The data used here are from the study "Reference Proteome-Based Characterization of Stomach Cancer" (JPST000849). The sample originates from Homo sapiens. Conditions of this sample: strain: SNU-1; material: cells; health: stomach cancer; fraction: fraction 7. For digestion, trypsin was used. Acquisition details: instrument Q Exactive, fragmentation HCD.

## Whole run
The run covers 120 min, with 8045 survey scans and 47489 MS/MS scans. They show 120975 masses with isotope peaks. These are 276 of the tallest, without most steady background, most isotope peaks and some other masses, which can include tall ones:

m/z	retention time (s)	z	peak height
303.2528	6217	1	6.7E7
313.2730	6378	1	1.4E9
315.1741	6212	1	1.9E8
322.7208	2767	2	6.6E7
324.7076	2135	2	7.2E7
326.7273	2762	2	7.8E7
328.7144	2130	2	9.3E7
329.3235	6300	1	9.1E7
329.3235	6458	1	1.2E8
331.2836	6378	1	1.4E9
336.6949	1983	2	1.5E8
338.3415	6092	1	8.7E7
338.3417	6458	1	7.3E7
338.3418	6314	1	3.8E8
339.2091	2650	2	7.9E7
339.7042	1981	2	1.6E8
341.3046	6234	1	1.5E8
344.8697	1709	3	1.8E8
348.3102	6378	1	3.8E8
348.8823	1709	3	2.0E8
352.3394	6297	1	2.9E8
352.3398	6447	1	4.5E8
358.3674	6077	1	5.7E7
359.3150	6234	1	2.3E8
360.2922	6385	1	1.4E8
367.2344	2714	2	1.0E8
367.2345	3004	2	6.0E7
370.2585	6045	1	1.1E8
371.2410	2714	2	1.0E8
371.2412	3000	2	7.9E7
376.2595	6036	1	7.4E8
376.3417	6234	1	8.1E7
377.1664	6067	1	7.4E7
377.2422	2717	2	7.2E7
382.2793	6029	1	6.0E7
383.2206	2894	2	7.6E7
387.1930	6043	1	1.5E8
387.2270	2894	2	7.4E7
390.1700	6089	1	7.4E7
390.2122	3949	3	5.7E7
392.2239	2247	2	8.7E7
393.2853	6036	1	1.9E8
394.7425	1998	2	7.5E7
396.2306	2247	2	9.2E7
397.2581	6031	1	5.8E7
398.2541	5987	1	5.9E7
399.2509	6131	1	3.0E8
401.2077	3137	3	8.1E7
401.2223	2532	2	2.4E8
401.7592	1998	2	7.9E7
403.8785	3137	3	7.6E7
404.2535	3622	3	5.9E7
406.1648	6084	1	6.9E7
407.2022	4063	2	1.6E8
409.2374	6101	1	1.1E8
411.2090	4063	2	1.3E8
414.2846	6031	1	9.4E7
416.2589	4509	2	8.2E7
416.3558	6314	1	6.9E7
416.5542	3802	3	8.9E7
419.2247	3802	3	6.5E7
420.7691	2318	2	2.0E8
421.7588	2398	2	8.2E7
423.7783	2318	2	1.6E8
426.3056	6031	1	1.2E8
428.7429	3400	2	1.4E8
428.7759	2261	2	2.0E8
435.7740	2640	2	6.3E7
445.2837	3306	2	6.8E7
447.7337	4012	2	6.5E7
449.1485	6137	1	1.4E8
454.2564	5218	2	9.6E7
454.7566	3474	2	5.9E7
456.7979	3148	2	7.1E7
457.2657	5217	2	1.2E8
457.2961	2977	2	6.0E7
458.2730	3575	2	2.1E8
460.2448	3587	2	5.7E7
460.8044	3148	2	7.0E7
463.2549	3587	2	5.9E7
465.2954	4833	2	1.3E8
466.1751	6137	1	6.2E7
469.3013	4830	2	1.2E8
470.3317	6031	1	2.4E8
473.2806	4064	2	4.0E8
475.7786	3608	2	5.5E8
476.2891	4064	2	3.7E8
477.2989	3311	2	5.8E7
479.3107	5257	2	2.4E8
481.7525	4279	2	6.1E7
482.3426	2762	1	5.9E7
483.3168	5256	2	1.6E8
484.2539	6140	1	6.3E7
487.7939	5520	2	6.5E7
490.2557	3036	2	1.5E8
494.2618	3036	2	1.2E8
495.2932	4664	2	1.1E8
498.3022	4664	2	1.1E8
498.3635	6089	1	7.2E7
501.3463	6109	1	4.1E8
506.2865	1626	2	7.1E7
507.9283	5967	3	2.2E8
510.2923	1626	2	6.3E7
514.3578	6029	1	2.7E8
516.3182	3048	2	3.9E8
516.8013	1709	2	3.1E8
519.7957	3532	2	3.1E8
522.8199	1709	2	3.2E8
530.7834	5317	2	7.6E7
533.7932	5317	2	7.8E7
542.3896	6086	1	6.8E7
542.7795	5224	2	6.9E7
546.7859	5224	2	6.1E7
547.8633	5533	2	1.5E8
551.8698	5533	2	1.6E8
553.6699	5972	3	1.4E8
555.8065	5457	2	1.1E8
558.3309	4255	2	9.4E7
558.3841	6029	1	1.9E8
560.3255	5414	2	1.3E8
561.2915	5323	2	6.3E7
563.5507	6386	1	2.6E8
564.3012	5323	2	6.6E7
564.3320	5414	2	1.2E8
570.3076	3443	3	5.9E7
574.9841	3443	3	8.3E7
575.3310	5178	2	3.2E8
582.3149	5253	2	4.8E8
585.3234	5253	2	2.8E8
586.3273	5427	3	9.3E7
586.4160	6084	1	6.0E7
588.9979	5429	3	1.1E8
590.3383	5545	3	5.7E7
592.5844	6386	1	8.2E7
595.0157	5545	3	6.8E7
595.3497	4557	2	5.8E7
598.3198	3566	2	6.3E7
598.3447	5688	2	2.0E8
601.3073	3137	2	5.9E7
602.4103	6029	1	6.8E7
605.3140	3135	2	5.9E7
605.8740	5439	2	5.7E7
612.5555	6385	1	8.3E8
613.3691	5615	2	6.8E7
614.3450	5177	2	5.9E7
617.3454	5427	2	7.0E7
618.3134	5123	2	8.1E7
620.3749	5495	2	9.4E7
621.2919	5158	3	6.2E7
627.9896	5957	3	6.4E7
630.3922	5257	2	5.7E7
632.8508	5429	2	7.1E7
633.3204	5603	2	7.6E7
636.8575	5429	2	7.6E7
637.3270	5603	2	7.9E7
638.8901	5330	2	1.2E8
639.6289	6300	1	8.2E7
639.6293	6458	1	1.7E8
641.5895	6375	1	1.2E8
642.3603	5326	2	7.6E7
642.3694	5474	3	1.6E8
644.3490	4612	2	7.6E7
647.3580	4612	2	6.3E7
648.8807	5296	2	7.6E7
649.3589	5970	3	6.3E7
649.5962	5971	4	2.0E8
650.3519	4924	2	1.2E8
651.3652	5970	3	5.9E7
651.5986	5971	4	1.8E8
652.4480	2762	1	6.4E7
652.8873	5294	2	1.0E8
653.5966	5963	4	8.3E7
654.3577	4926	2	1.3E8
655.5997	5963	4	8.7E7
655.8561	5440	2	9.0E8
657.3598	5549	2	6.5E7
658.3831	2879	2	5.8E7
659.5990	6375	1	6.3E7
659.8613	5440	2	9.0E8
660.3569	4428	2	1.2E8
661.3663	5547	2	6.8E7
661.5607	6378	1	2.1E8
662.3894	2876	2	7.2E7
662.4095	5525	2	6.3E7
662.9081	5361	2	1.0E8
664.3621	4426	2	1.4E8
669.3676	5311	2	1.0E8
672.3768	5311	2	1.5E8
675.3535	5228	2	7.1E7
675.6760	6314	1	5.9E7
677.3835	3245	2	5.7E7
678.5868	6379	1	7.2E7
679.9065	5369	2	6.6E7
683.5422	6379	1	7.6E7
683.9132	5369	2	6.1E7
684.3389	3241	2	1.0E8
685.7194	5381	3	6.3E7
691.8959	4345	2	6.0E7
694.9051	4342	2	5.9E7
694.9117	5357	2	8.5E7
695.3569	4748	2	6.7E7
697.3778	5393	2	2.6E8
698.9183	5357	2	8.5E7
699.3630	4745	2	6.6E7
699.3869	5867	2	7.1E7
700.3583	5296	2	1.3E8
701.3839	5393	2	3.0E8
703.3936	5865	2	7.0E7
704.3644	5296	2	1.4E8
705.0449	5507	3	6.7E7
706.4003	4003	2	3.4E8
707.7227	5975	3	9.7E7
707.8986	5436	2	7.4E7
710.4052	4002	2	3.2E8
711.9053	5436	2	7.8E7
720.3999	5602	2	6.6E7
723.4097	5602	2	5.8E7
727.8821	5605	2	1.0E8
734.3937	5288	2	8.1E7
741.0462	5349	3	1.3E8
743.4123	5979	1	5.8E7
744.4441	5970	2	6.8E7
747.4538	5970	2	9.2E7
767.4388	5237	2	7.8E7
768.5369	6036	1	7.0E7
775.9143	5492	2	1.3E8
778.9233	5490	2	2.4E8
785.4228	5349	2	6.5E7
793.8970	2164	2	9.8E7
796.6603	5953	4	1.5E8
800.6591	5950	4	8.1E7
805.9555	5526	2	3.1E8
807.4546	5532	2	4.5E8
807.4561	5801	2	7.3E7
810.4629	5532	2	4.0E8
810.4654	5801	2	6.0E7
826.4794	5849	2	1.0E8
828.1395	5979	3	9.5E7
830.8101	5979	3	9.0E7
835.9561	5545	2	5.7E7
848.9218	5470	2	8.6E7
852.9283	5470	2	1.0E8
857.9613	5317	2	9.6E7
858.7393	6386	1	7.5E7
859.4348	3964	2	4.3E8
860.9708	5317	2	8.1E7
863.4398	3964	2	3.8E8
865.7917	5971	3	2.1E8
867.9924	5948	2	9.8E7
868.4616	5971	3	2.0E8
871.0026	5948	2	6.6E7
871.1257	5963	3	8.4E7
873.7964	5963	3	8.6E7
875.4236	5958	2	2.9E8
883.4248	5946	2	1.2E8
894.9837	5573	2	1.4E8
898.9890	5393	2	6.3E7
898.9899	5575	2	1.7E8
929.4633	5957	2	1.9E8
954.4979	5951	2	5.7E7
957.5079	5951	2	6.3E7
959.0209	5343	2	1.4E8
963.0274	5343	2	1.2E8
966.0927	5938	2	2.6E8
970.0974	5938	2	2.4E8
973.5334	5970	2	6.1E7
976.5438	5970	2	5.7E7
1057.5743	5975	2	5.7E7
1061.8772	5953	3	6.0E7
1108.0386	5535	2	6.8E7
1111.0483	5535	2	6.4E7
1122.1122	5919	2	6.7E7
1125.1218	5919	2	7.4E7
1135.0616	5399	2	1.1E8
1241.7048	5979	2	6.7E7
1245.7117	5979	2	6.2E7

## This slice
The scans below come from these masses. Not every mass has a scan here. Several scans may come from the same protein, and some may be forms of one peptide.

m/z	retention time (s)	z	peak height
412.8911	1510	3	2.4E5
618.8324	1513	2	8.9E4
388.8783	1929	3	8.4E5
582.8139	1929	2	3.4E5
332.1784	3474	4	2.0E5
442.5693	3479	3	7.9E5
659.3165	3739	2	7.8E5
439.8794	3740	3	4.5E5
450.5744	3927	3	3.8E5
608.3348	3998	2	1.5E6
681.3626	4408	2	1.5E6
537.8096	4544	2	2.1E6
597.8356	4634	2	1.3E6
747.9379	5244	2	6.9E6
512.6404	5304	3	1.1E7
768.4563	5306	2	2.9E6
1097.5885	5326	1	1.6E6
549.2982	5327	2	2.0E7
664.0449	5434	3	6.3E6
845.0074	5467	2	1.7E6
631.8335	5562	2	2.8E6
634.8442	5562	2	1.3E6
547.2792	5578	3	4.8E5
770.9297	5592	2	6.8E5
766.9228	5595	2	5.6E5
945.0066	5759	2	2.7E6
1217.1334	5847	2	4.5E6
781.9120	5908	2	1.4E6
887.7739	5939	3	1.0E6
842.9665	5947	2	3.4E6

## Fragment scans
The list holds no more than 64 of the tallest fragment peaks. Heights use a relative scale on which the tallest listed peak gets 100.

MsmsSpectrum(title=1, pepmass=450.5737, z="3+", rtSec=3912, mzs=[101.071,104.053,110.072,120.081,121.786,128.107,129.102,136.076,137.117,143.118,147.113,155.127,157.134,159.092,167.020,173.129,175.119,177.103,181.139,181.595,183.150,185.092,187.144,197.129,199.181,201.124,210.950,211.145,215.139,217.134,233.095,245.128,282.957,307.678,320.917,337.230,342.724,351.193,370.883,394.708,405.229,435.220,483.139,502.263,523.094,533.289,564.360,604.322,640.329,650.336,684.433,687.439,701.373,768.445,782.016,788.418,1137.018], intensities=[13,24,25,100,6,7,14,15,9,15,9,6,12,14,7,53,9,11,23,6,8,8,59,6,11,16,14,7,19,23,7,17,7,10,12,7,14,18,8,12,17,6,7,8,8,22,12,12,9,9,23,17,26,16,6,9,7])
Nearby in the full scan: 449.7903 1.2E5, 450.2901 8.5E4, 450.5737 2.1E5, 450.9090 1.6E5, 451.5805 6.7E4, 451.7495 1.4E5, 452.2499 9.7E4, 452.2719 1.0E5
Likeliest peptide: FPFGISPAQSHR(+6.02) 0.99
Source protein: AT-rich interactive domain-containing protein 1A (ARID1A, O14497)
Fragment matches: 120.081: immonium F, 701.373: y6, 110.072: immonium H, 217.134: a2, 181.139: y1, 533.289: y4, 351.193: y6^2, 245.128: b2, 405.229: y3, 101.071: immonium Q, 394.708: y7^2, 604.322: y5, 788.418: y7, 502.263: int(PFGIS)

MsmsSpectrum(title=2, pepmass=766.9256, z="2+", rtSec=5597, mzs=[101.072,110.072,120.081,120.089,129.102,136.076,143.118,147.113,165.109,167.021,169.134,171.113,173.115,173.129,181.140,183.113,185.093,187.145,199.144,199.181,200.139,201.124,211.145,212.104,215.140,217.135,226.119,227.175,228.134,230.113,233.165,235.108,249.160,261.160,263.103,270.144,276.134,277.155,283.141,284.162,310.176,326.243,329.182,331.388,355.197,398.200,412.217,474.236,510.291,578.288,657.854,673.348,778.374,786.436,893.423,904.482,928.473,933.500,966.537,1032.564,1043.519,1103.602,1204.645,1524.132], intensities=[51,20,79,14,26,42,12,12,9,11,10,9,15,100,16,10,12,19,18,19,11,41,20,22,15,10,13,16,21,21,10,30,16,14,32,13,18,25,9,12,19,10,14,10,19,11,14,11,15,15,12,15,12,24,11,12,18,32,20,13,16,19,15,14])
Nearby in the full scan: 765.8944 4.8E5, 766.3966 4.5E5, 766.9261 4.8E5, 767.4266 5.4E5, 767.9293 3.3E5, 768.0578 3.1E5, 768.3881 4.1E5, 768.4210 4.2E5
Likeliest peptide: TVQTAVFLYSLYK 0.99
Source protein: Chromodomain-helicase-DNA-binding protein 4 (CHD4, Q14839)
Fragment matches: 173.129: a2, 120.081: immonium F, 101.072: immonium Q, 136.076: immonium Y, 201.124: b2, 933.500: y7, 129.102: y1-H2O, 786.436: y6, 1103.602: y9, 310.176: y2, 1204.645: y10, 673.348: y5, 510.291: y4, 329.182: b3, 412.217: b4-H2O, 1032.564: y8, 147.113: y1, 657.854: y11-H2O^2, 183.113: b2-H2O

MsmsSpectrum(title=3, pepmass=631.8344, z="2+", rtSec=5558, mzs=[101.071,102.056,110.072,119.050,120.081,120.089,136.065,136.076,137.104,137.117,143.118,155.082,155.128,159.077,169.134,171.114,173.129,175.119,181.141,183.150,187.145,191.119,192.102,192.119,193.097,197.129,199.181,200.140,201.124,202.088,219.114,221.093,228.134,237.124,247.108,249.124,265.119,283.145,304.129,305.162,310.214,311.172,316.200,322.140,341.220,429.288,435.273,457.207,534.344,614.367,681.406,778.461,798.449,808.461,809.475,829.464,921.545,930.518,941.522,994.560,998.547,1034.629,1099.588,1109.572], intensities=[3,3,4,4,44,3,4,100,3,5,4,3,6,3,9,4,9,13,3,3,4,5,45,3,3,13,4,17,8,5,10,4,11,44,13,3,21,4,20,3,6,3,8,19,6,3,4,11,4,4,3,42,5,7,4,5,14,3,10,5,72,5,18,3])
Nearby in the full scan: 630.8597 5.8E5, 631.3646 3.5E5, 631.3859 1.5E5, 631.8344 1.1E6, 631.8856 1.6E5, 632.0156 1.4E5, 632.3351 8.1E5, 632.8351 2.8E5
Likeliest peptide: YTGYFPVIFR 0.99
Source protein: Melanoma-associated antigen C1 (MAGEC1, O60732)
Fragment matches: 136.076: immonium Y, 998.547: y8, 237.124: a2, 120.081: immonium F, 778.461: y6, 265.119: b2, 304.129: b3-H2O, 322.140: b3, 1099.588: y9, 247.108: b2-H2O, 175.119: y1, 197.129: int(PV), 941.522: y7, 169.134: int(PV-CO), 316.200: y5^2, 310.214: int(PVI), 534.344: y4, 435.273: y3, 221.093: int(GY), 614.367: y5-NH3, 193.097: int(GY-CO), 159.077: int(TG), 305.162: y2-NH3

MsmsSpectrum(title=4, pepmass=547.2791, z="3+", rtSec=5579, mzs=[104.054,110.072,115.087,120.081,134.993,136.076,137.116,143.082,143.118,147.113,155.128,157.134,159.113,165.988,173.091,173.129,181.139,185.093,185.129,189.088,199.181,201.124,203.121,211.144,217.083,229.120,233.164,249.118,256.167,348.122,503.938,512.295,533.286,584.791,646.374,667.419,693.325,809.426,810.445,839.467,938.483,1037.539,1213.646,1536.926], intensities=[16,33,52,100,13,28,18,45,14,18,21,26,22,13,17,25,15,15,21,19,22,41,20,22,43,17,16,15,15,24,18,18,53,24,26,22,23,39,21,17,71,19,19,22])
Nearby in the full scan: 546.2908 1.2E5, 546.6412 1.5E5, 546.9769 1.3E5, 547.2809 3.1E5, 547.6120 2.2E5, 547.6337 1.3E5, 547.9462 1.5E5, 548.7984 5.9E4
Likeliest peptide: AALSEMVEYITHNR(+6.02) 0.99
Source protein: Serine/threonine-protein phosphatase 2A 56 kDa regulatory subunit gamma isoform (PPP2R5C, Q13362)
Fragment matches: 938.483: y7, 533.286: y4, 115.087: a2, 143.082: b2, 809.426: y6, 110.072: immonium H, 136.076: immonium Y, 646.374: y5, 584.791: y9^2, 348.122: int(SEM), 1037.539: y8, 104.054: immonium M, 256.167: b3, 181.139: y1

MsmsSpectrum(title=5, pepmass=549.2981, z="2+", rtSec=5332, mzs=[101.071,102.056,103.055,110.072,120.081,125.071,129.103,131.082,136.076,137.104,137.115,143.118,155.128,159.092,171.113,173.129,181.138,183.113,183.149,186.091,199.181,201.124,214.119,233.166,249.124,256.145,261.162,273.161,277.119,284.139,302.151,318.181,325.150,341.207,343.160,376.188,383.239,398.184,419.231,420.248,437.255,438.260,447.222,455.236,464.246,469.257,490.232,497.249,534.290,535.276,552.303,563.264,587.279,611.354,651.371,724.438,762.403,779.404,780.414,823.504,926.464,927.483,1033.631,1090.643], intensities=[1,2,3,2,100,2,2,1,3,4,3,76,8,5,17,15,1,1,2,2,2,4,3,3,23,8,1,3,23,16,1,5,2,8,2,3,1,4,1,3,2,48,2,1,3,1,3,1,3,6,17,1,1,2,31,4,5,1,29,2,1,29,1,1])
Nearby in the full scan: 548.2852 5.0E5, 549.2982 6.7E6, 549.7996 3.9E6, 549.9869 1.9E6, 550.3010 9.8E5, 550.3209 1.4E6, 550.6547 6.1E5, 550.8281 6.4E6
Likeliest peptide: GLFEVNPWK(+8.01) 0.99
Source protein: Adipocyte plasma membrane-associated protein (APMAP, Q9HDC9)
Fragment matches: 120.081: immonium F, 143.118: a2, 438.260: y3, 651.371: y5, 927.483: y7, 780.414: y6, 249.124: int(FE-CO), 277.119: int(FE), 552.303: y4, 171.113: b2, 284.139: int(PW), 155.128: y1, 256.145: int(PW-CO), 341.207: y2, 535.276: y4-NH3, 762.403: y6-H2O, 318.181: b3, 159.092: immonium W, 398.184: int(NPW), 464.246: y7^2, 490.232: int(FEVN), 376.188: int(FEV), 534.290: y4-H2O, 137.115: y1-H2O, 214.119: int(VN), 420.248: y3-H2O, 233.166: int(LF-CO), 325.150: int(EVN-H2O), 447.222: b4, 343.160: int(EVN), 102.056: immonium E, 455.236: y7-H2O^2, 497.249: int(VNPW), 261.162: int(LF), 419.231: a4

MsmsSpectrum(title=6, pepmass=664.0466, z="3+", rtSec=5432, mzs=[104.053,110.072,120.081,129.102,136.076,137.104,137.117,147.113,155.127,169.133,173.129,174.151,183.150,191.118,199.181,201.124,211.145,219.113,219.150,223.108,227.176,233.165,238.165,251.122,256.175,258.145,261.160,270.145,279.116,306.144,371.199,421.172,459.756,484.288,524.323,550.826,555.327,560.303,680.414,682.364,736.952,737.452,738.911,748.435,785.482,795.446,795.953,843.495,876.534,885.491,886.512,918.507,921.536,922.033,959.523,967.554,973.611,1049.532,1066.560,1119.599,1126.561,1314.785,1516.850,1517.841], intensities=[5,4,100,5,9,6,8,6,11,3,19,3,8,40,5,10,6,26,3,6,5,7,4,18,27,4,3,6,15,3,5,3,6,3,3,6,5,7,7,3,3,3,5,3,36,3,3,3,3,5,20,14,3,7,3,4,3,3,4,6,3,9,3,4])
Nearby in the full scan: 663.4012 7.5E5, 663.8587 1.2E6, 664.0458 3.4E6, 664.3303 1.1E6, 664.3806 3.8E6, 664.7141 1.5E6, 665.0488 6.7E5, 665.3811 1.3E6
Likeliest peptide: LSSLIILMPHHVEPLER(+6.02) 0.75
Source protein: Serpin H1 (SERPINH1, P50454), if the peptide is right
Fragment matches: 886.512: y15-H2O^2, 173.129: a2, 201.124: b2, 560.303: y9^2, 1119.599: y9, 270.145: b3-H2O, 738.911: y12^2, 885.491: y7, 104.053: immonium M, 110.072: immonium H, 748.435: y6, 795.953: y13^2+i, 843.495: y14-NH3^2, 682.364: y11^2, 795.446: y13^2

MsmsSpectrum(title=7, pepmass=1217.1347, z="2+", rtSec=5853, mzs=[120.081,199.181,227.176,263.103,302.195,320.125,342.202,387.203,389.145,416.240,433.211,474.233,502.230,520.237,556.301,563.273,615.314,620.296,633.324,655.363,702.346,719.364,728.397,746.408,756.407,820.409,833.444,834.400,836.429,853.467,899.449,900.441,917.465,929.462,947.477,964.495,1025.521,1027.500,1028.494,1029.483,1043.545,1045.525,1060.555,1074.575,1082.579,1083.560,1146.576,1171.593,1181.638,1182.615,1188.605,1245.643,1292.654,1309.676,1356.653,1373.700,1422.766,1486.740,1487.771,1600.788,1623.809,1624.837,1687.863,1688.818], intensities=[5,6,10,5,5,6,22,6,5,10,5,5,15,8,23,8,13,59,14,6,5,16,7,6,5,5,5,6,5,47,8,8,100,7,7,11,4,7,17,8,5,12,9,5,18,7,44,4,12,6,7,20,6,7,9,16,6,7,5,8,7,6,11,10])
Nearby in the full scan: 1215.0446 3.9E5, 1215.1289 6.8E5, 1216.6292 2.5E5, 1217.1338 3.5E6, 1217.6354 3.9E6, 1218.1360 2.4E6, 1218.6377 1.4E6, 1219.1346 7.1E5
Likeliest peptide: LLDFGSLSNLQVTQPTVGM(+15.99)NFK(+8.01) 0.99
Source protein: Small ribosomal subunit protein eS17 (RPS17, P08708)
Fragment matches: 917.465: y8, 620.296: y5, 853.467: y8-CH4SO, 1146.576: y10, 556.301: y5-CH4SO, 342.202: b3, 1245.643: y11, 1082.579: y10-CH4SO, 1028.494: y9-NH3, 719.364: y6, 1373.700: y12, 502.230: int(PTVGM(+15.99)), 633.324: b6, 615.314: b6-H2O, 1181.638: y11-CH4SO, 1045.525: y9, 1687.863: y15, 964.495: y18-NH3^2, 416.240: y3, 227.176: b2, 563.273: y4, 899.449: y8-H2O, 900.441: y8-NH3, 728.397: b7-H2O, 947.477: b9, 199.181: a2, 746.408: b7, 655.363: y6-CH4SO, 320.125: int(DFG), 433.211: int(LDFG), 702.346: y6-NH3, 120.081: immonium F, 1043.545: b10-NH3, 820.409: y7, 833.444: b8, 302.195: y2, 263.103: int(DF), 1171.593: b11-NH3

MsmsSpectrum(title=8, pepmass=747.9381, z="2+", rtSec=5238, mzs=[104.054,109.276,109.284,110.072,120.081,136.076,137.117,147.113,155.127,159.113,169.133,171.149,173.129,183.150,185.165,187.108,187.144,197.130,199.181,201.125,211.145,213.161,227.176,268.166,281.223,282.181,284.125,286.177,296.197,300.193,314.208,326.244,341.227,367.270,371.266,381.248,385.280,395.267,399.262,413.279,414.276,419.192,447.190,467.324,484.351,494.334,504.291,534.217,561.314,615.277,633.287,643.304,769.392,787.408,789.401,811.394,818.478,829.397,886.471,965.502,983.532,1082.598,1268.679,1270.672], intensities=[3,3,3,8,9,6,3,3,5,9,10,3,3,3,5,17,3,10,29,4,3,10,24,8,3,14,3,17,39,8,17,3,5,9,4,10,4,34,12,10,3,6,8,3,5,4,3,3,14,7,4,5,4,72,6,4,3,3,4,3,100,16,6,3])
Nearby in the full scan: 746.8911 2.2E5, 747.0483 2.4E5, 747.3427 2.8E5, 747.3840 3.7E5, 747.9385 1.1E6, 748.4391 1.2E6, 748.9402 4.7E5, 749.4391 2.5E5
Likeliest peptide: LLSVVPVPEGYSVK(+8.01) 0.99
Source protein: Adipose-secreted signaling protein (ADISSP, Q9GZN8)
Fragment matches: 983.532: y9, 787.408: y7, 296.197: b3-H2O, 395.267: b4-H2O, 199.181: a2, 227.176: b2, 286.177: int(SVV), 187.108: int(SV), 314.208: b3, 1082.598: y10, 561.314: y5, 282.181: int(LSV-H2O), 399.262: int(LSVV), 197.130: int(VP), 413.279: b4, 169.133: int(VP-CO), 159.113: int(SV-CO), 447.190: int(PEGY), 268.166: int(SVV-H2O), 300.193: int(LSV), 136.076: immonium Y, 341.227: y3, 155.127: y1, 201.125: int(LS), 385.280: a4, 886.471: y8, 494.334: b5-H2O, 633.287: int(PEGYSV), 769.392: y7-H2O, 173.129: int(LS-CO), 534.217: int(PEGYS), 137.117: y1-H2O, 284.125: int(PEG), 504.291: y4

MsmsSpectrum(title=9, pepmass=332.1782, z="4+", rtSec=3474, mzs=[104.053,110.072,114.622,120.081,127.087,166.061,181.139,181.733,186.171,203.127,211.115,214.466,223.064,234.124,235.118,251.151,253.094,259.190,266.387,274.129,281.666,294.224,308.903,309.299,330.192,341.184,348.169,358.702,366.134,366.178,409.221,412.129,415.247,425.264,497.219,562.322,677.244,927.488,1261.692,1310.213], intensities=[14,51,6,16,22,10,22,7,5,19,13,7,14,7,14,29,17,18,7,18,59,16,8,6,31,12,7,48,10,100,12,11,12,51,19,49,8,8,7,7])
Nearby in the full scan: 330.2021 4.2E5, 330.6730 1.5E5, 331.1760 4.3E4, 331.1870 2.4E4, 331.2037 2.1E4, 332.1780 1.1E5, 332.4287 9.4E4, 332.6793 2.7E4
Likeliest peptide: LHDMLGPHMLR(+6.02) 0.99
Source protein: Chromodomain-helicase-DNA-binding protein 4 (CHD4, Q14839)
Fragment matches: 366.178: b3, 281.666: y4^2, 110.072: immonium H, 425.264: y3, 562.322: y4, 358.702: y6^2, 330.192: y5^2, 251.151: b2, 181.139: y1, 497.219: b4, 253.094: int(HD), 294.224: y2, 235.118: int(PH), 104.053: immonium M, 415.247: y7^2, 348.169: b3-H2O

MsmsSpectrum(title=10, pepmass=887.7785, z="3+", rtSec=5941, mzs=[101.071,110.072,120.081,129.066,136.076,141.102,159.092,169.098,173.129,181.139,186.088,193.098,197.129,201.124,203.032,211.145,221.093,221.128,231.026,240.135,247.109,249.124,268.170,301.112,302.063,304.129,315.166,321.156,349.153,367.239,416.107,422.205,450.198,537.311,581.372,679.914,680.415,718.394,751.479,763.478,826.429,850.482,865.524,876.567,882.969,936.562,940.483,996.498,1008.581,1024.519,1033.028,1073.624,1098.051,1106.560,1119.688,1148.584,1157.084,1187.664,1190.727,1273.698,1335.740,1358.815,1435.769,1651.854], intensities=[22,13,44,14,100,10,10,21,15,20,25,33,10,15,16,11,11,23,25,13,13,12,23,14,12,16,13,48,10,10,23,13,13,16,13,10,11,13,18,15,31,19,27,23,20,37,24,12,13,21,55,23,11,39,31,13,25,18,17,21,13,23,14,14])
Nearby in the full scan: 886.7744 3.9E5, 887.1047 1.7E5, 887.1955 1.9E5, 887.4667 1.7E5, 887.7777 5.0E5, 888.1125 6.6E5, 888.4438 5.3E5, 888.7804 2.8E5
Likeliest peptide: GAGYTFGQDISETFNHANGLTLVSR(+6.02) 0.90
Source protein: Serine/threonine-protein phosphatase 2A catalytic subunit alpha isoform (PPP2CA, P67775) (or a close relative)
Fragment matches: 136.076: immonium Y, 1033.028: y19^2, 321.156: a4, 120.081: immonium F, 1106.560: y20^2, 936.562: y9, 193.098: int(GY-CO), 826.429: y15^2, 865.524: y8, 1157.084: y21^2, 186.088: b3, 940.483: y17^2, 221.128: int(TF-CO), 1073.624: y10, 268.170: y2, 101.071: a2, 1024.519: y19-NH3^2, 882.969: y16^2, 181.139: y1, 751.479: y7, 1187.664: y11, 537.311: y10^2, 201.124: int(IS), 173.129: int(IS-CO), 129.066: b2, 301.112: int(GQD), 1651.854: y15, 1435.769: y13, 110.072: immonium H, 718.394: y13^2, 422.205: a5, 581.372: y5, 1148.584: y21-NH3^2, 450.198: b5, 249.124: int(TF), 1098.051: y20-NH3^2, 221.093: int(GY), 367.239: y3, 349.153: b4

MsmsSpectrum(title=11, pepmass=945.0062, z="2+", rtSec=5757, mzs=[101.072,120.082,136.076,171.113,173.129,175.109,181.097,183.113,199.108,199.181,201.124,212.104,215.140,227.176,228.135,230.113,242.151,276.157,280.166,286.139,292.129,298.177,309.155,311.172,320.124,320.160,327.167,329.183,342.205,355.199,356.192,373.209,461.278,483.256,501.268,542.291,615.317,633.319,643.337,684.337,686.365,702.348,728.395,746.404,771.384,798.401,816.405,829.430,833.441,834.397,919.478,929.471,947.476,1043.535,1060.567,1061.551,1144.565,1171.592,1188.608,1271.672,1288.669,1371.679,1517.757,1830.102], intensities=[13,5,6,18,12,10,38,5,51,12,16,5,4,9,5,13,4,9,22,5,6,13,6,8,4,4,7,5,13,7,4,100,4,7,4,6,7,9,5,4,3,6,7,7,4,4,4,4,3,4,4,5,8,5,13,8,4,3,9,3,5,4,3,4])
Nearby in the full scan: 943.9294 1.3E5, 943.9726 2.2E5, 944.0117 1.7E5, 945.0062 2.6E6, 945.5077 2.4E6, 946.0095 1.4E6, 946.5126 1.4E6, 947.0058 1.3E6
Compared with scan 7, the neutral mass is about 544.26 Da lighter. The peaks in common include scan 7's b2, b3, b6, b7, b8 and b9. Shifted by that mass: that scan's y6 to 175.109 (y2 here), y7 to 276.157 (y3 here), y8 to 373.209 (y4 here), y9 to 501.268 (y5 here), y12 to 829.430 (y8 here).
Likeliest peptide: LLDFGSLSNLQVTQPTVG 0.99
Source protein: Small ribosomal subunit protein eS17 (RPS17, P08708)
Fragment matches: 373.209: y4, 199.108: int(PT), 181.097: int(PT-H2O), 280.166: int(PTV-H2O), 171.113: int(PT-CO), 201.124: int(SL), 101.072: immonium Q, 1060.567: b10, 230.113: int(TQ), 298.177: int(PTV), 342.205: b3, 173.129: int(SL-CO), 199.181: a2, 175.109: y2, 227.176: b2, 276.157: y3, 633.319: b6, 1188.608: b11, 947.476: b9, 311.172: int(QVT-H2O), 483.256: y5-H2O, 746.404: b7, 355.199: y4-H2O, 327.167: int(TQP), 728.395: b7-H2O, 615.317: b6-H2O, 309.155: int(TQP-H2O), 292.129: int(FGS), 929.471: b9-H2O, 120.082: immonium F, 183.113: int(SL-H2O), 212.104: int(TQ-H2O), 329.183: int(QVT), 228.135: int(NL), 1043.535: b10-NH3, 356.192: int(NLQ), 320.124: int(DFG), 829.430: y8, 501.268: y5, 242.151: int(LQ), 833.441: b8, 1171.592: b11-NH3

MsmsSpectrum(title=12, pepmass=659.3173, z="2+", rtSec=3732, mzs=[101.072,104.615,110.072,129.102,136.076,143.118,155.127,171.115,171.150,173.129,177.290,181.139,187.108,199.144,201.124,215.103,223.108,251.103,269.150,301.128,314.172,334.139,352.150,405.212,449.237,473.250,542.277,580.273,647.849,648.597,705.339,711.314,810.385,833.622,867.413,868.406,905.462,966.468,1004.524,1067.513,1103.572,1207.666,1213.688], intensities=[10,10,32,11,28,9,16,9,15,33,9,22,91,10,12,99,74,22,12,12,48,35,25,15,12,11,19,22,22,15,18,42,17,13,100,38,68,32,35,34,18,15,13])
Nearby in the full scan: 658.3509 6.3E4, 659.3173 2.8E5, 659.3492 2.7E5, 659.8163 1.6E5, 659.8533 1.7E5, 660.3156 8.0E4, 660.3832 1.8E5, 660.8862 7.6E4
Likeliest peptide: SYTVGVMMMHR(+6.02) 0.99
Source protein: Serpin H1 (SERPINH1, P50454)
Fragment matches: 867.413: y7, 223.108: a2, 711.314: y5, 334.139: b3-H2O, 1067.513: y9, 173.129: int(TV-CO), 966.468: y8, 110.072: immonium H, 136.076: immonium Y, 352.150: b3, 251.103: b2, 580.273: y4, 181.139: y1, 810.385: y6, 201.124: int(TV), 449.237: y3

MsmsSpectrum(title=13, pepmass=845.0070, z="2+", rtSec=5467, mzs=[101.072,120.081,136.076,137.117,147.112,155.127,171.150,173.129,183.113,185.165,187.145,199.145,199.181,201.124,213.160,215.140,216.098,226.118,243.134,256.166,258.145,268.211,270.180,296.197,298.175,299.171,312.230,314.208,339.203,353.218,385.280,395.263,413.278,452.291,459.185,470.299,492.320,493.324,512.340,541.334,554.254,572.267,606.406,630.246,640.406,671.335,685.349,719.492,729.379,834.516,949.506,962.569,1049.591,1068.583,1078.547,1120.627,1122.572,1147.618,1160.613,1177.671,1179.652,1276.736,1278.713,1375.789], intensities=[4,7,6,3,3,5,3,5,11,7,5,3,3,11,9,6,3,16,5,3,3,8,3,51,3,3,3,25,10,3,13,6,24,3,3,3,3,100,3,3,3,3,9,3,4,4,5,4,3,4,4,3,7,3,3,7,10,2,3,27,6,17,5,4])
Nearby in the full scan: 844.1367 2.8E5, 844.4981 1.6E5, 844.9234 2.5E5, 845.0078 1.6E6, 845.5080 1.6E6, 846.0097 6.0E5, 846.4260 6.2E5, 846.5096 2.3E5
Likeliest peptide: VTLVVGASQDIIPQLK(+8.01) 0.99
Source protein: Catechol O-methyltransferase (COMT, P21964)
Fragment matches: 493.324: y4, 296.197: b3-H2O, 1177.671: y11, 314.208: b3, 413.278: b4, 1276.736: y12, 226.118: int(PQ), 385.280: a4, 183.113: b2-H2O, 201.124: b2, 339.203: int(IPQ), 606.406: y5, 213.160: int(LV), 268.211: y2, 185.165: int(LV-CO), 215.140: int(TL), 395.263: b4-H2O, 1179.652: b12-NH3, 173.129: a2, 155.127: y1, 187.145: int(TL-CO), 1375.789: y13, 101.072: immonium Q, 719.492: y6, 834.516: y7, 640.406: b7, 137.117: y1-H2O, 256.166: int(VVG), 216.098: int(SQ), 962.569: y8, 312.230: int(LVV), 171.150: int(VV-CO), 512.340: b5, 199.145: int(VV)

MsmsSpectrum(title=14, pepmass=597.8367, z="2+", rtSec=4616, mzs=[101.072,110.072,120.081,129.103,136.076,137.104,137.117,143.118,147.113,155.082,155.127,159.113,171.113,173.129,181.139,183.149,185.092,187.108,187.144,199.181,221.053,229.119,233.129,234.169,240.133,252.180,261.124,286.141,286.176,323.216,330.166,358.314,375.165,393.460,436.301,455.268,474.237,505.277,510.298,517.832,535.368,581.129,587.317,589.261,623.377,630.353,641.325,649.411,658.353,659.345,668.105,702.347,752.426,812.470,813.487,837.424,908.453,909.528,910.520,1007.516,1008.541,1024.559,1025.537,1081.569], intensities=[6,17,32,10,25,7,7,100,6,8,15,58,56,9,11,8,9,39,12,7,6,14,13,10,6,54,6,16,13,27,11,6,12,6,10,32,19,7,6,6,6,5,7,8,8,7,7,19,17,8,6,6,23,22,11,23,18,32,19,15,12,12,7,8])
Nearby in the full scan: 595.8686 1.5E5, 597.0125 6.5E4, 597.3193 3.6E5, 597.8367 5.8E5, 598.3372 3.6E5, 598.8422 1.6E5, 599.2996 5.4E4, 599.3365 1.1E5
Likeliest peptide: GLDPYNVLAPK(+8.01) 0.99
Source protein: Cytochrome c oxidase subunit 5B, mitochondrial (COX5B, P10606)
Fragment matches: 143.118: a2, 171.113: b2, 252.180: y2, 455.268: y8^2, 909.528: y8, 323.216: y3, 136.076: immonium Y, 812.470: y7, 474.237: int(PYNV), 649.411: y6, 658.353: int(PYNVLA), 286.141: b3, 155.127: y1, 1007.516: y9-NH3, 229.119: int(LD), 233.129: int(PY-CO), 375.165: int(PYN), 1024.559: y9, 234.169: y2-H2O, 436.301: y4, 137.117: y1-H2O, 587.317: int(PYNVL), 535.368: y5, 261.124: int(PY)

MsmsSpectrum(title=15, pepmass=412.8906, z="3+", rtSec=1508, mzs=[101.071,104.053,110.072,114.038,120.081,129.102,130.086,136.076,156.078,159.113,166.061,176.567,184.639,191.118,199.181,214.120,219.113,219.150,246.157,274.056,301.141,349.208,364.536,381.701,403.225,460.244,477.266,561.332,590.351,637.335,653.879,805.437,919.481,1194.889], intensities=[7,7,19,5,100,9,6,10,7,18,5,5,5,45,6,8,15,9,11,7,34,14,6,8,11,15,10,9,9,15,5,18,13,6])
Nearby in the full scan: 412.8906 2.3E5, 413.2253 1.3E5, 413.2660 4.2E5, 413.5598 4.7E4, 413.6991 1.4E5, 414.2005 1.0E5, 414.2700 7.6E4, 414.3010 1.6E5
Likeliest peptide: AFVNSQIQGHK(+8.01) 0.99
Source protein: Sorting nexin-8 (SNX8, Q9Y5X2)
Fragment matches: 120.081: immonium F, 191.118: a2, 110.072: immonium H, 805.437: y7, 219.113: b2, 460.244: y8^2, 349.208: y3, 919.481: y8, 403.225: y7^2, 477.266: y4, 590.351: y5, 214.120: int(VN), 101.071: immonium Q

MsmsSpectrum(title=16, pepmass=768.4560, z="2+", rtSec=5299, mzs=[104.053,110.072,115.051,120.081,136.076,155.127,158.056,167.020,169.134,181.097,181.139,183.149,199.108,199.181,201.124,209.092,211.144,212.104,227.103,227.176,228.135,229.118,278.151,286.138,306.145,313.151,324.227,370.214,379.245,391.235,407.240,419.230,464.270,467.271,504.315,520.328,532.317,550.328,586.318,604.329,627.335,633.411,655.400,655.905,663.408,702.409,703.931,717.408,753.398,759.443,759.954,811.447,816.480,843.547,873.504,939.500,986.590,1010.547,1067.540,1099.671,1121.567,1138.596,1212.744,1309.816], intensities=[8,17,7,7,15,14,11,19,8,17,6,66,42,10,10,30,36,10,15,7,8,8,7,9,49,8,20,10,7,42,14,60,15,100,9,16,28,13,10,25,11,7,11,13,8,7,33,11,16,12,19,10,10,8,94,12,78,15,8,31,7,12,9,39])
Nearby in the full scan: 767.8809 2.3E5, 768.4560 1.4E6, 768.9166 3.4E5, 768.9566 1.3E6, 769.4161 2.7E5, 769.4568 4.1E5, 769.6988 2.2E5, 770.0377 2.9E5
Likeliest peptide: EPPLLLGVLHPNTK(+8.01) 0.99
Source protein: Adipocyte plasma membrane-associated protein (APMAP, Q9HDC9)
Fragment matches: 467.271: y4, 873.504: y8, 986.590: y9, 183.149: int(PL-CO), 419.230: b4-H2O, 306.145: b3-H2O, 199.108: a2, 1309.816: y12, 211.144: int(PL), 703.931: y13^2, 1099.671: y10, 209.092: b2-H2O, 532.317: b5-H2O, 604.329: y5, 324.227: int(PLL), 759.954: prec-NH3^2, 110.072: immonium H, 227.103: b2, 407.240: int(GVLH), 155.127: y1, 655.905: y12^2+i, 550.328: b5, 759.443: prec-H2O^2, 717.408: y6, 655.400: y12^2, 816.480: y7, 370.214: y3, 586.318: y5-H2O, 212.104: int(PN), 199.181: int(LL-CO), 1212.744: y11, 313.151: int(PNT), 663.408: b6, 702.409: b7-H2O, 227.176: int(LL)

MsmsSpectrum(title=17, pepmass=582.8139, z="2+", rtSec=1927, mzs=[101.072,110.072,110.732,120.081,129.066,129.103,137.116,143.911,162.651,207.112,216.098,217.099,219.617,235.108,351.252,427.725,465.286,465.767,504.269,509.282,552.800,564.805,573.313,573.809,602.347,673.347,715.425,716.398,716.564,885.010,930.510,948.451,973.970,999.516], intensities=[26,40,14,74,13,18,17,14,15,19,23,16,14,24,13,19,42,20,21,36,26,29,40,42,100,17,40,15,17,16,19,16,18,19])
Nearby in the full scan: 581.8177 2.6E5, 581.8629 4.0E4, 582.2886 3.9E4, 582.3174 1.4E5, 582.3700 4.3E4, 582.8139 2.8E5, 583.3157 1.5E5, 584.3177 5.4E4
Likeliest peptide: FSSQIHNLGR(+6.02) 0.99
Source protein: Lysyl oxidase homolog 3 (LOXL3, P58215)
Fragment matches: 602.347: y5, 120.081: immonium F, 465.286: y4, 573.809: prec-H2O^2, 715.425: y6, 110.072: immonium H, 509.282: y9^2, 101.072: immonium Q, 235.108: b2, 216.098: int(SQ), 465.767: y8^2, 207.112: a2, 930.510: y8, 217.099: b2-H2O, 351.252: y3

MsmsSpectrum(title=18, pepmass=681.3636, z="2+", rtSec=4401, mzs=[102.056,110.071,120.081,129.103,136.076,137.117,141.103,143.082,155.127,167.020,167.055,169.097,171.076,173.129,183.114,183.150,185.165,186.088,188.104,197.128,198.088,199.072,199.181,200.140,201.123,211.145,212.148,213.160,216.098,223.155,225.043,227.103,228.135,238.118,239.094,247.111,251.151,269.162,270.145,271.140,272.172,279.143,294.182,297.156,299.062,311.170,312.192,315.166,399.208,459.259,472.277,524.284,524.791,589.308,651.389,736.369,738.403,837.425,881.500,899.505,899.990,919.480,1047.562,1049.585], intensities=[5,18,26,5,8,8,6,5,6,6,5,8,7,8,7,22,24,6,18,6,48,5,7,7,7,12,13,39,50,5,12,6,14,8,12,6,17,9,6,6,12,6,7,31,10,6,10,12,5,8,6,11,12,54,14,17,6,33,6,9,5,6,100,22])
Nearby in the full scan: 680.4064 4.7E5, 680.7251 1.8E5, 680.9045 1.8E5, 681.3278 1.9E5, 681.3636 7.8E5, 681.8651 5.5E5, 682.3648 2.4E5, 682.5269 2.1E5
Likeliest peptide: NTVPITFPSSYK(+8.01) 0.99
Source protein: Melanoma-associated antigen C1 (MAGEC1, O60732)
Fragment matches: 1047.562: y9, 589.308: y5, 216.098: b2, 198.088: b2-H2O, 837.425: y7, 297.156: b3-H2O, 120.081: immonium F, 183.150: int(PI-CO), 188.104: a2, 736.369: y6, 315.166: b3, 211.145: int(PI), 524.284: y9^2, 312.192: int(PIT), 173.129: int(TV-CO), 136.076: immonium Y, 459.259: int(PITF), 137.117: y1-H2O, 294.182: int(PIT-H2O), 183.114: int(TV-H2O), 201.123: int(TV), 155.127: y1, 197.128: int(VP), 199.072: b2-NH3

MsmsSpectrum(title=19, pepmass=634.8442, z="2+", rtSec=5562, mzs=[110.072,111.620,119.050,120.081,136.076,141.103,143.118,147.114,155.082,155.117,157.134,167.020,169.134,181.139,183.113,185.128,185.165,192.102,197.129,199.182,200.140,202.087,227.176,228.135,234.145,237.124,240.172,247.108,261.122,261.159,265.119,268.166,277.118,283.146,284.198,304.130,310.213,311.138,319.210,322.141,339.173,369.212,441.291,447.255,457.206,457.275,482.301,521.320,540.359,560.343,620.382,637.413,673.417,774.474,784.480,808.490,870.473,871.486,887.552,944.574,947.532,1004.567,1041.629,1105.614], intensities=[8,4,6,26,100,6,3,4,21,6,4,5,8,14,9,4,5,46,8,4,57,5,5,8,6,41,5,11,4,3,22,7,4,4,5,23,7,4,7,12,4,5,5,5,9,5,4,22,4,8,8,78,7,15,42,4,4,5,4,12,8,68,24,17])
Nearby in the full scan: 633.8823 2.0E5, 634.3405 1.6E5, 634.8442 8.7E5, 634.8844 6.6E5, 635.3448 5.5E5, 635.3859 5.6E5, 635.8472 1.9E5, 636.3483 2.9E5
Against scan 3, this peptide measures about 6.02 Da heavier. Recurring here: that scan's b2 and b3. Moved by the same mass, divided by the ion's charge: scan 3's y1 to 181.139, y3 to 441.291, y4 to 540.359, y5^2 to 319.210, y6 to 784.480.
Likeliest peptide: YTGYFPVIFR(+6.02) 0.99
Source protein: Melanoma-associated antigen C1 (MAGEC1, O60732)
Fragment matches: 136.076: immonium Y, 637.413: y5, 1004.567: y8, 784.480: y6, 237.124: a2, 120.081: immonium F, 304.130: b3-H2O, 265.119: b2, 1105.614: y9, 181.139: y1, 322.141: b3, 247.108: b2-H2O, 197.129: int(PV), 169.134: int(PV-CO), 620.382: y5-NH3, 319.210: y5^2, 310.213: int(PVI), 441.291: y3, 311.138: int(YF), 540.359: y4, 283.146: int(YF-CO), 261.159: int(IF)

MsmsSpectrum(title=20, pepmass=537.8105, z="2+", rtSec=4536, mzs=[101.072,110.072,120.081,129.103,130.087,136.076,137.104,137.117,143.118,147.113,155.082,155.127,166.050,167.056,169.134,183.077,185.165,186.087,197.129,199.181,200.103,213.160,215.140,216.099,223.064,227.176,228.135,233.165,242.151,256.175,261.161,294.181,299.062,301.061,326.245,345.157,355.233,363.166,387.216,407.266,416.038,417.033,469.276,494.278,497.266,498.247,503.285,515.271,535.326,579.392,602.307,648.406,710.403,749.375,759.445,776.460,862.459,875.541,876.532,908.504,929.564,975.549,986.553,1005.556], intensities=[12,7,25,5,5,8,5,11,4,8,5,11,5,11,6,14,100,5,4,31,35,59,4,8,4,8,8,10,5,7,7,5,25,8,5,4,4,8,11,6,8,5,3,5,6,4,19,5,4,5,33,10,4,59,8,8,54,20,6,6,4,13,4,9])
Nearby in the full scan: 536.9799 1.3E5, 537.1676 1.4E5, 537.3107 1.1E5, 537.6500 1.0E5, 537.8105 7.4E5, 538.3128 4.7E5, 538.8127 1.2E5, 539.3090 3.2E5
Likeliest peptide: VLIFSQMTK(+8.01) 0.99
Source protein: Chromodomain-helicase-DNA-binding protein 4 (CHD4, Q14839) (or a close relative)
Fragment matches: 185.165: a2, 749.375: y6, 213.160: b2, 862.459: y7, 602.307: y5, 199.181: int(LI-CO), 120.081: immonium F, 975.549: y8, 101.072: immonium Q, 387.216: y3, 137.117: y1-H2O, 155.127: y1, 233.165: int(IF-CO), 216.099: int(SQ), 363.166: int(FSQ), 227.176: int(LI), 256.175: y2, 261.161: int(IF), 497.266: y4-H2O, 515.271: y4, 326.245: b3, 345.157: int(FSQ-H2O), 498.247: y4-NH3

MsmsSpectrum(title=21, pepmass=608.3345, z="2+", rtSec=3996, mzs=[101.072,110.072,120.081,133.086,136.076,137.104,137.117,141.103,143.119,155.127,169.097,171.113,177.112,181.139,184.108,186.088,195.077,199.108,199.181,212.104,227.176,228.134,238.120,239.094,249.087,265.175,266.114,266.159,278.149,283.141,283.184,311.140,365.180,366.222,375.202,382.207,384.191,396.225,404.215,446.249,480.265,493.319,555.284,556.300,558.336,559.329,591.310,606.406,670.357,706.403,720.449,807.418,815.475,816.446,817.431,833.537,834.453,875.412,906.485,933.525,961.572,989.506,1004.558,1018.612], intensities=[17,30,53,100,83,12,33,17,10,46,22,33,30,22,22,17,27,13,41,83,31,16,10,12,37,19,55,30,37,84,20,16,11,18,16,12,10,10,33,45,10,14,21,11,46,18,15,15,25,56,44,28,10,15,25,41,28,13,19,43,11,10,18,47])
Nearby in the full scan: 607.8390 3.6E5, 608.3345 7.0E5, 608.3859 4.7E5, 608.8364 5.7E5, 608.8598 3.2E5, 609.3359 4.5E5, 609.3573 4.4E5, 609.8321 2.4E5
Likeliest peptide: NPAVQFLYQK(+8.01) 0.99
Source protein: E3 ubiquitin-protein ligase listerin (LTN1, O94822)
Fragment matches: 283.141: b3, 212.104: b2, 136.076: immonium Y, 706.403: y5, 266.114: b3-NH3, 120.081: immonium F, 155.127: y1, 446.249: y3, 933.525: y7, 171.113: int(AV), 137.117: y1-H2O, 266.159: y2-NH3, 834.453: y6, 195.077: b2-NH3, 817.431: y6-NH3, 169.097: int(PA), 184.108: a2, 283.184: y2, 265.175: y2-H2O, 559.329: y4, 1004.558: y8, 141.103: int(PA-CO), 101.072: immonium Q, 228.134: int(VQ), 375.202: int(VQF), 382.207: b4, 365.180: b4-NH3, 396.225: int(PAVQ), 143.119: int(AV-CO)

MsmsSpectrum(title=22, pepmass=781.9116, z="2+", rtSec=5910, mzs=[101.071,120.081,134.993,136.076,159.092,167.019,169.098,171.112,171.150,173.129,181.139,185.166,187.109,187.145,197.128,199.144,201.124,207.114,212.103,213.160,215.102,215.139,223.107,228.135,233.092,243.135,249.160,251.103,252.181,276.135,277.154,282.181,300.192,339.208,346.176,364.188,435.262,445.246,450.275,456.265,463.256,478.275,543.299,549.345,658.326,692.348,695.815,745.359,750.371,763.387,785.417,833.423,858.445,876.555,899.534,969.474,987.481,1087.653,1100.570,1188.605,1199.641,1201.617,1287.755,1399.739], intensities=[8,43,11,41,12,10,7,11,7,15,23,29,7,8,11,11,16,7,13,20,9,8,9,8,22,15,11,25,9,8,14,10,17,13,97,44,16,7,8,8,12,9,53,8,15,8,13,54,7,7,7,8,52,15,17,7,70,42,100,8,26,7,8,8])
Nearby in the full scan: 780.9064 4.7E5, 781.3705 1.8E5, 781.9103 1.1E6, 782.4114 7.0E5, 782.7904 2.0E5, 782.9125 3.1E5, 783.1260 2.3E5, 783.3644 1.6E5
Likeliest peptide: YSLVLELSDSGAFR(+6.02) 0.99
Source protein: Adipocyte plasma membrane-associated protein (APMAP, Q9HDC9)
Fragment matches: 1100.570: y10, 346.176: b3-H2O, 987.481: y9, 745.359: y7, 543.299: y5, 858.445: y8, 364.188: b3, 120.081: immonium F, 136.076: immonium Y, 185.166: int(LV-CO), 1199.641: y11, 251.103: b2, 181.139: y1, 233.092: b2-H2O, 213.160: int(LV), 300.192: int(SLV), 201.124: int(SL), 435.262: a4, 658.326: y6, 243.135: int(LE), 173.129: int(SL-CO), 463.256: b4, 282.181: int(SLV-H2O), 223.107: a2, 456.265: y4, 276.135: int(GAF), 215.139: int(LE-CO), 969.474: y9-H2O, 445.246: b4-H2O

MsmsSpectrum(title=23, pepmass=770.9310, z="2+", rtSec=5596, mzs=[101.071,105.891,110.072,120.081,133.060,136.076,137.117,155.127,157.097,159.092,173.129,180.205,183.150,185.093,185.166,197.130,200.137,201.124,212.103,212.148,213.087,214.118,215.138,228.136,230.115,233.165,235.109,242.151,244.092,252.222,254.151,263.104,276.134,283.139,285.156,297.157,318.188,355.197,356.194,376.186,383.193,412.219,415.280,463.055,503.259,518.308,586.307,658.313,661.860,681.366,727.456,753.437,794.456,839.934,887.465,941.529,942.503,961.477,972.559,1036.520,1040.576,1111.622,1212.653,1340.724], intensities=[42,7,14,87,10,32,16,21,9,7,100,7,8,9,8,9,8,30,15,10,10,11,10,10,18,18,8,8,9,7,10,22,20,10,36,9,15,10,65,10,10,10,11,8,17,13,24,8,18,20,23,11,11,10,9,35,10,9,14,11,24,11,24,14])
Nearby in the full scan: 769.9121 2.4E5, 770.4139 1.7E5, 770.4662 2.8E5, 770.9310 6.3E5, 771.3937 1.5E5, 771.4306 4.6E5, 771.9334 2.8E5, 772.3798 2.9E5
Compared with scan 2, the neutral mass is about 8.01 Da heavier. Shared peaks include that scan's b2. Shifted by that mass: scan 2's y1 to 155.127, y2 to 318.188, y4 to 518.308, y5 to 681.366, y6 to 794.456.
Likeliest peptide: TVQTAVFLYSLYK(+8.01) 0.99
Source protein: Chromodomain-helicase-DNA-binding protein 4 (CHD4, Q14839)
Fragment matches: 173.129: a2, 120.081: immonium F, 101.071: immonium Q, 941.529: y7, 136.076: immonium Y, 201.124: b2, 1212.653: y10, 1040.576: y8, 155.127: y1, 681.366: y5, 661.860: y11-H2O^2, 230.115: int(QT), 137.117: y1-H2O, 318.188: y2, 212.103: int(QT-H2O), 1340.724: y11, 518.308: y4, 1111.622: y9, 794.456: y6, 412.219: b4-H2O

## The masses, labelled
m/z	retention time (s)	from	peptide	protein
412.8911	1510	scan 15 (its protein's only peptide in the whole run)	AFVNSQIQGHK(+8.01)	SNX8 (rests on one peptide)
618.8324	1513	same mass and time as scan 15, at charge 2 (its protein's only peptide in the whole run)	AFVNSQIQGHK(+8.01)	SNX8 (rests on one peptide)
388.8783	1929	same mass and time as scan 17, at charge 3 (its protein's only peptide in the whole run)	FSSQIHNLGR(+6.02)	LOXL3 (rests on one peptide)
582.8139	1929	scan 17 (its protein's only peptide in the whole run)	FSSQIHNLGR(+6.02)	LOXL3 (rests on one peptide)
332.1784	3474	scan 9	LHDMLGPHMLR(+6.02)	CHD4
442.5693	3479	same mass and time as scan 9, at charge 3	LHDMLGPHMLR(+6.02)	CHD4
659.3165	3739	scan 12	SYTVGVMMMHR(+6.02)	SERPINH1
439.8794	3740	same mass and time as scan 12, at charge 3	SYTVGVMMMHR(+6.02)	SERPINH1
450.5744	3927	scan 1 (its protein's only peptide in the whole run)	FPFGISPAQSHR(+6.02)	ARID1A (rests on one peptide)
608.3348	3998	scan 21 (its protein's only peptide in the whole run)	NPAVQFLYQK(+8.01)	LTN1 (rests on one peptide)
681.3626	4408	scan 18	NTVPITFPSSYK(+8.01)	MAGEC1
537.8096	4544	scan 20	VLIFSQMTK(+8.01)	CHD4 (or a close relative)
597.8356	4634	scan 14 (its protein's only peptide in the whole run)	GLDPYNVLAPK(+8.01)	COX5B (rests on one peptide)
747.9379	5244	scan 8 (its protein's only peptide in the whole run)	LLSVVPVPEGYSVK(+8.01)	ADISSP (rests on one peptide)
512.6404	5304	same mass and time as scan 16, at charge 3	EPPLLLGVLHPNTK(+8.01)	APMAP
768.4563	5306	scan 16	EPPLLLGVLHPNTK(+8.01)	APMAP
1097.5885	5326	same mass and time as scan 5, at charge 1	GLFEVNPWK(+8.01)	APMAP
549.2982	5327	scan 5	GLFEVNPWK(+8.01)	APMAP
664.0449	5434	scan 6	LSSLIILMPHHVEPLER(+6.02) (uncertain)	SERPINH1, if the peptide is right
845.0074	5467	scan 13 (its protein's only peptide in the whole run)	VTLVVGASQDIIPQLK(+8.01)	COMT (rests on one peptide)
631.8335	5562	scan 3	YTGYFPVIFR	MAGEC1
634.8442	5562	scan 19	YTGYFPVIFR(+6.02)	MAGEC1
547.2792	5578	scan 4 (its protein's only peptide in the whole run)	AALSEMVEYITHNR(+6.02)	PPP2R5C (rests on one peptide)
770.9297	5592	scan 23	TVQTAVFLYSLYK(+8.01)	CHD4
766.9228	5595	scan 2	TVQTAVFLYSLYK	CHD4
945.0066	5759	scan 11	LLDFGSLSNLQVTQPTVG	RPS17
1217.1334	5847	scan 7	LLDFGSLSNLQVTQPTVGM(+15.99)NFK(+8.01)	RPS17
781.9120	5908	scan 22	YSLVLELSDSGAFR(+6.02)	APMAP
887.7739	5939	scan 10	GAGYTFGQDISETFNHANGLTLVSR(+6.02)	PPP2CA (or a close relative)
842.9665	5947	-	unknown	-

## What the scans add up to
- Scans 2, 9, 20 and 23: 3 peptides of Chromodomain-helicase-DNA-binding protein 4 (CHD4, Q14839). These scans cover residues 758-770, 946-956 and 1069-1077 of its 1912 residues. 1 of the peptides could also come from a close relative.
- Scans 3, 18 and 19: 2 peptides of Melanoma-associated antigen C1 (MAGEC1, O60732). These scans cover residues 942-951 and 1093-1104 of its 1142 residues.
- Scans 5, 16 and 22: 3 peptides of Adipocyte plasma membrane-associated protein (APMAP, Q9HDC9). These scans cover residues 74-87, 171-179 and 361-374 of its 416 residues.
- Scans 7 and 11: 2 peptides of Small ribosomal subunit protein eS17 (RPS17, P08708). These scans cover residues 108-129 of its 135 residues.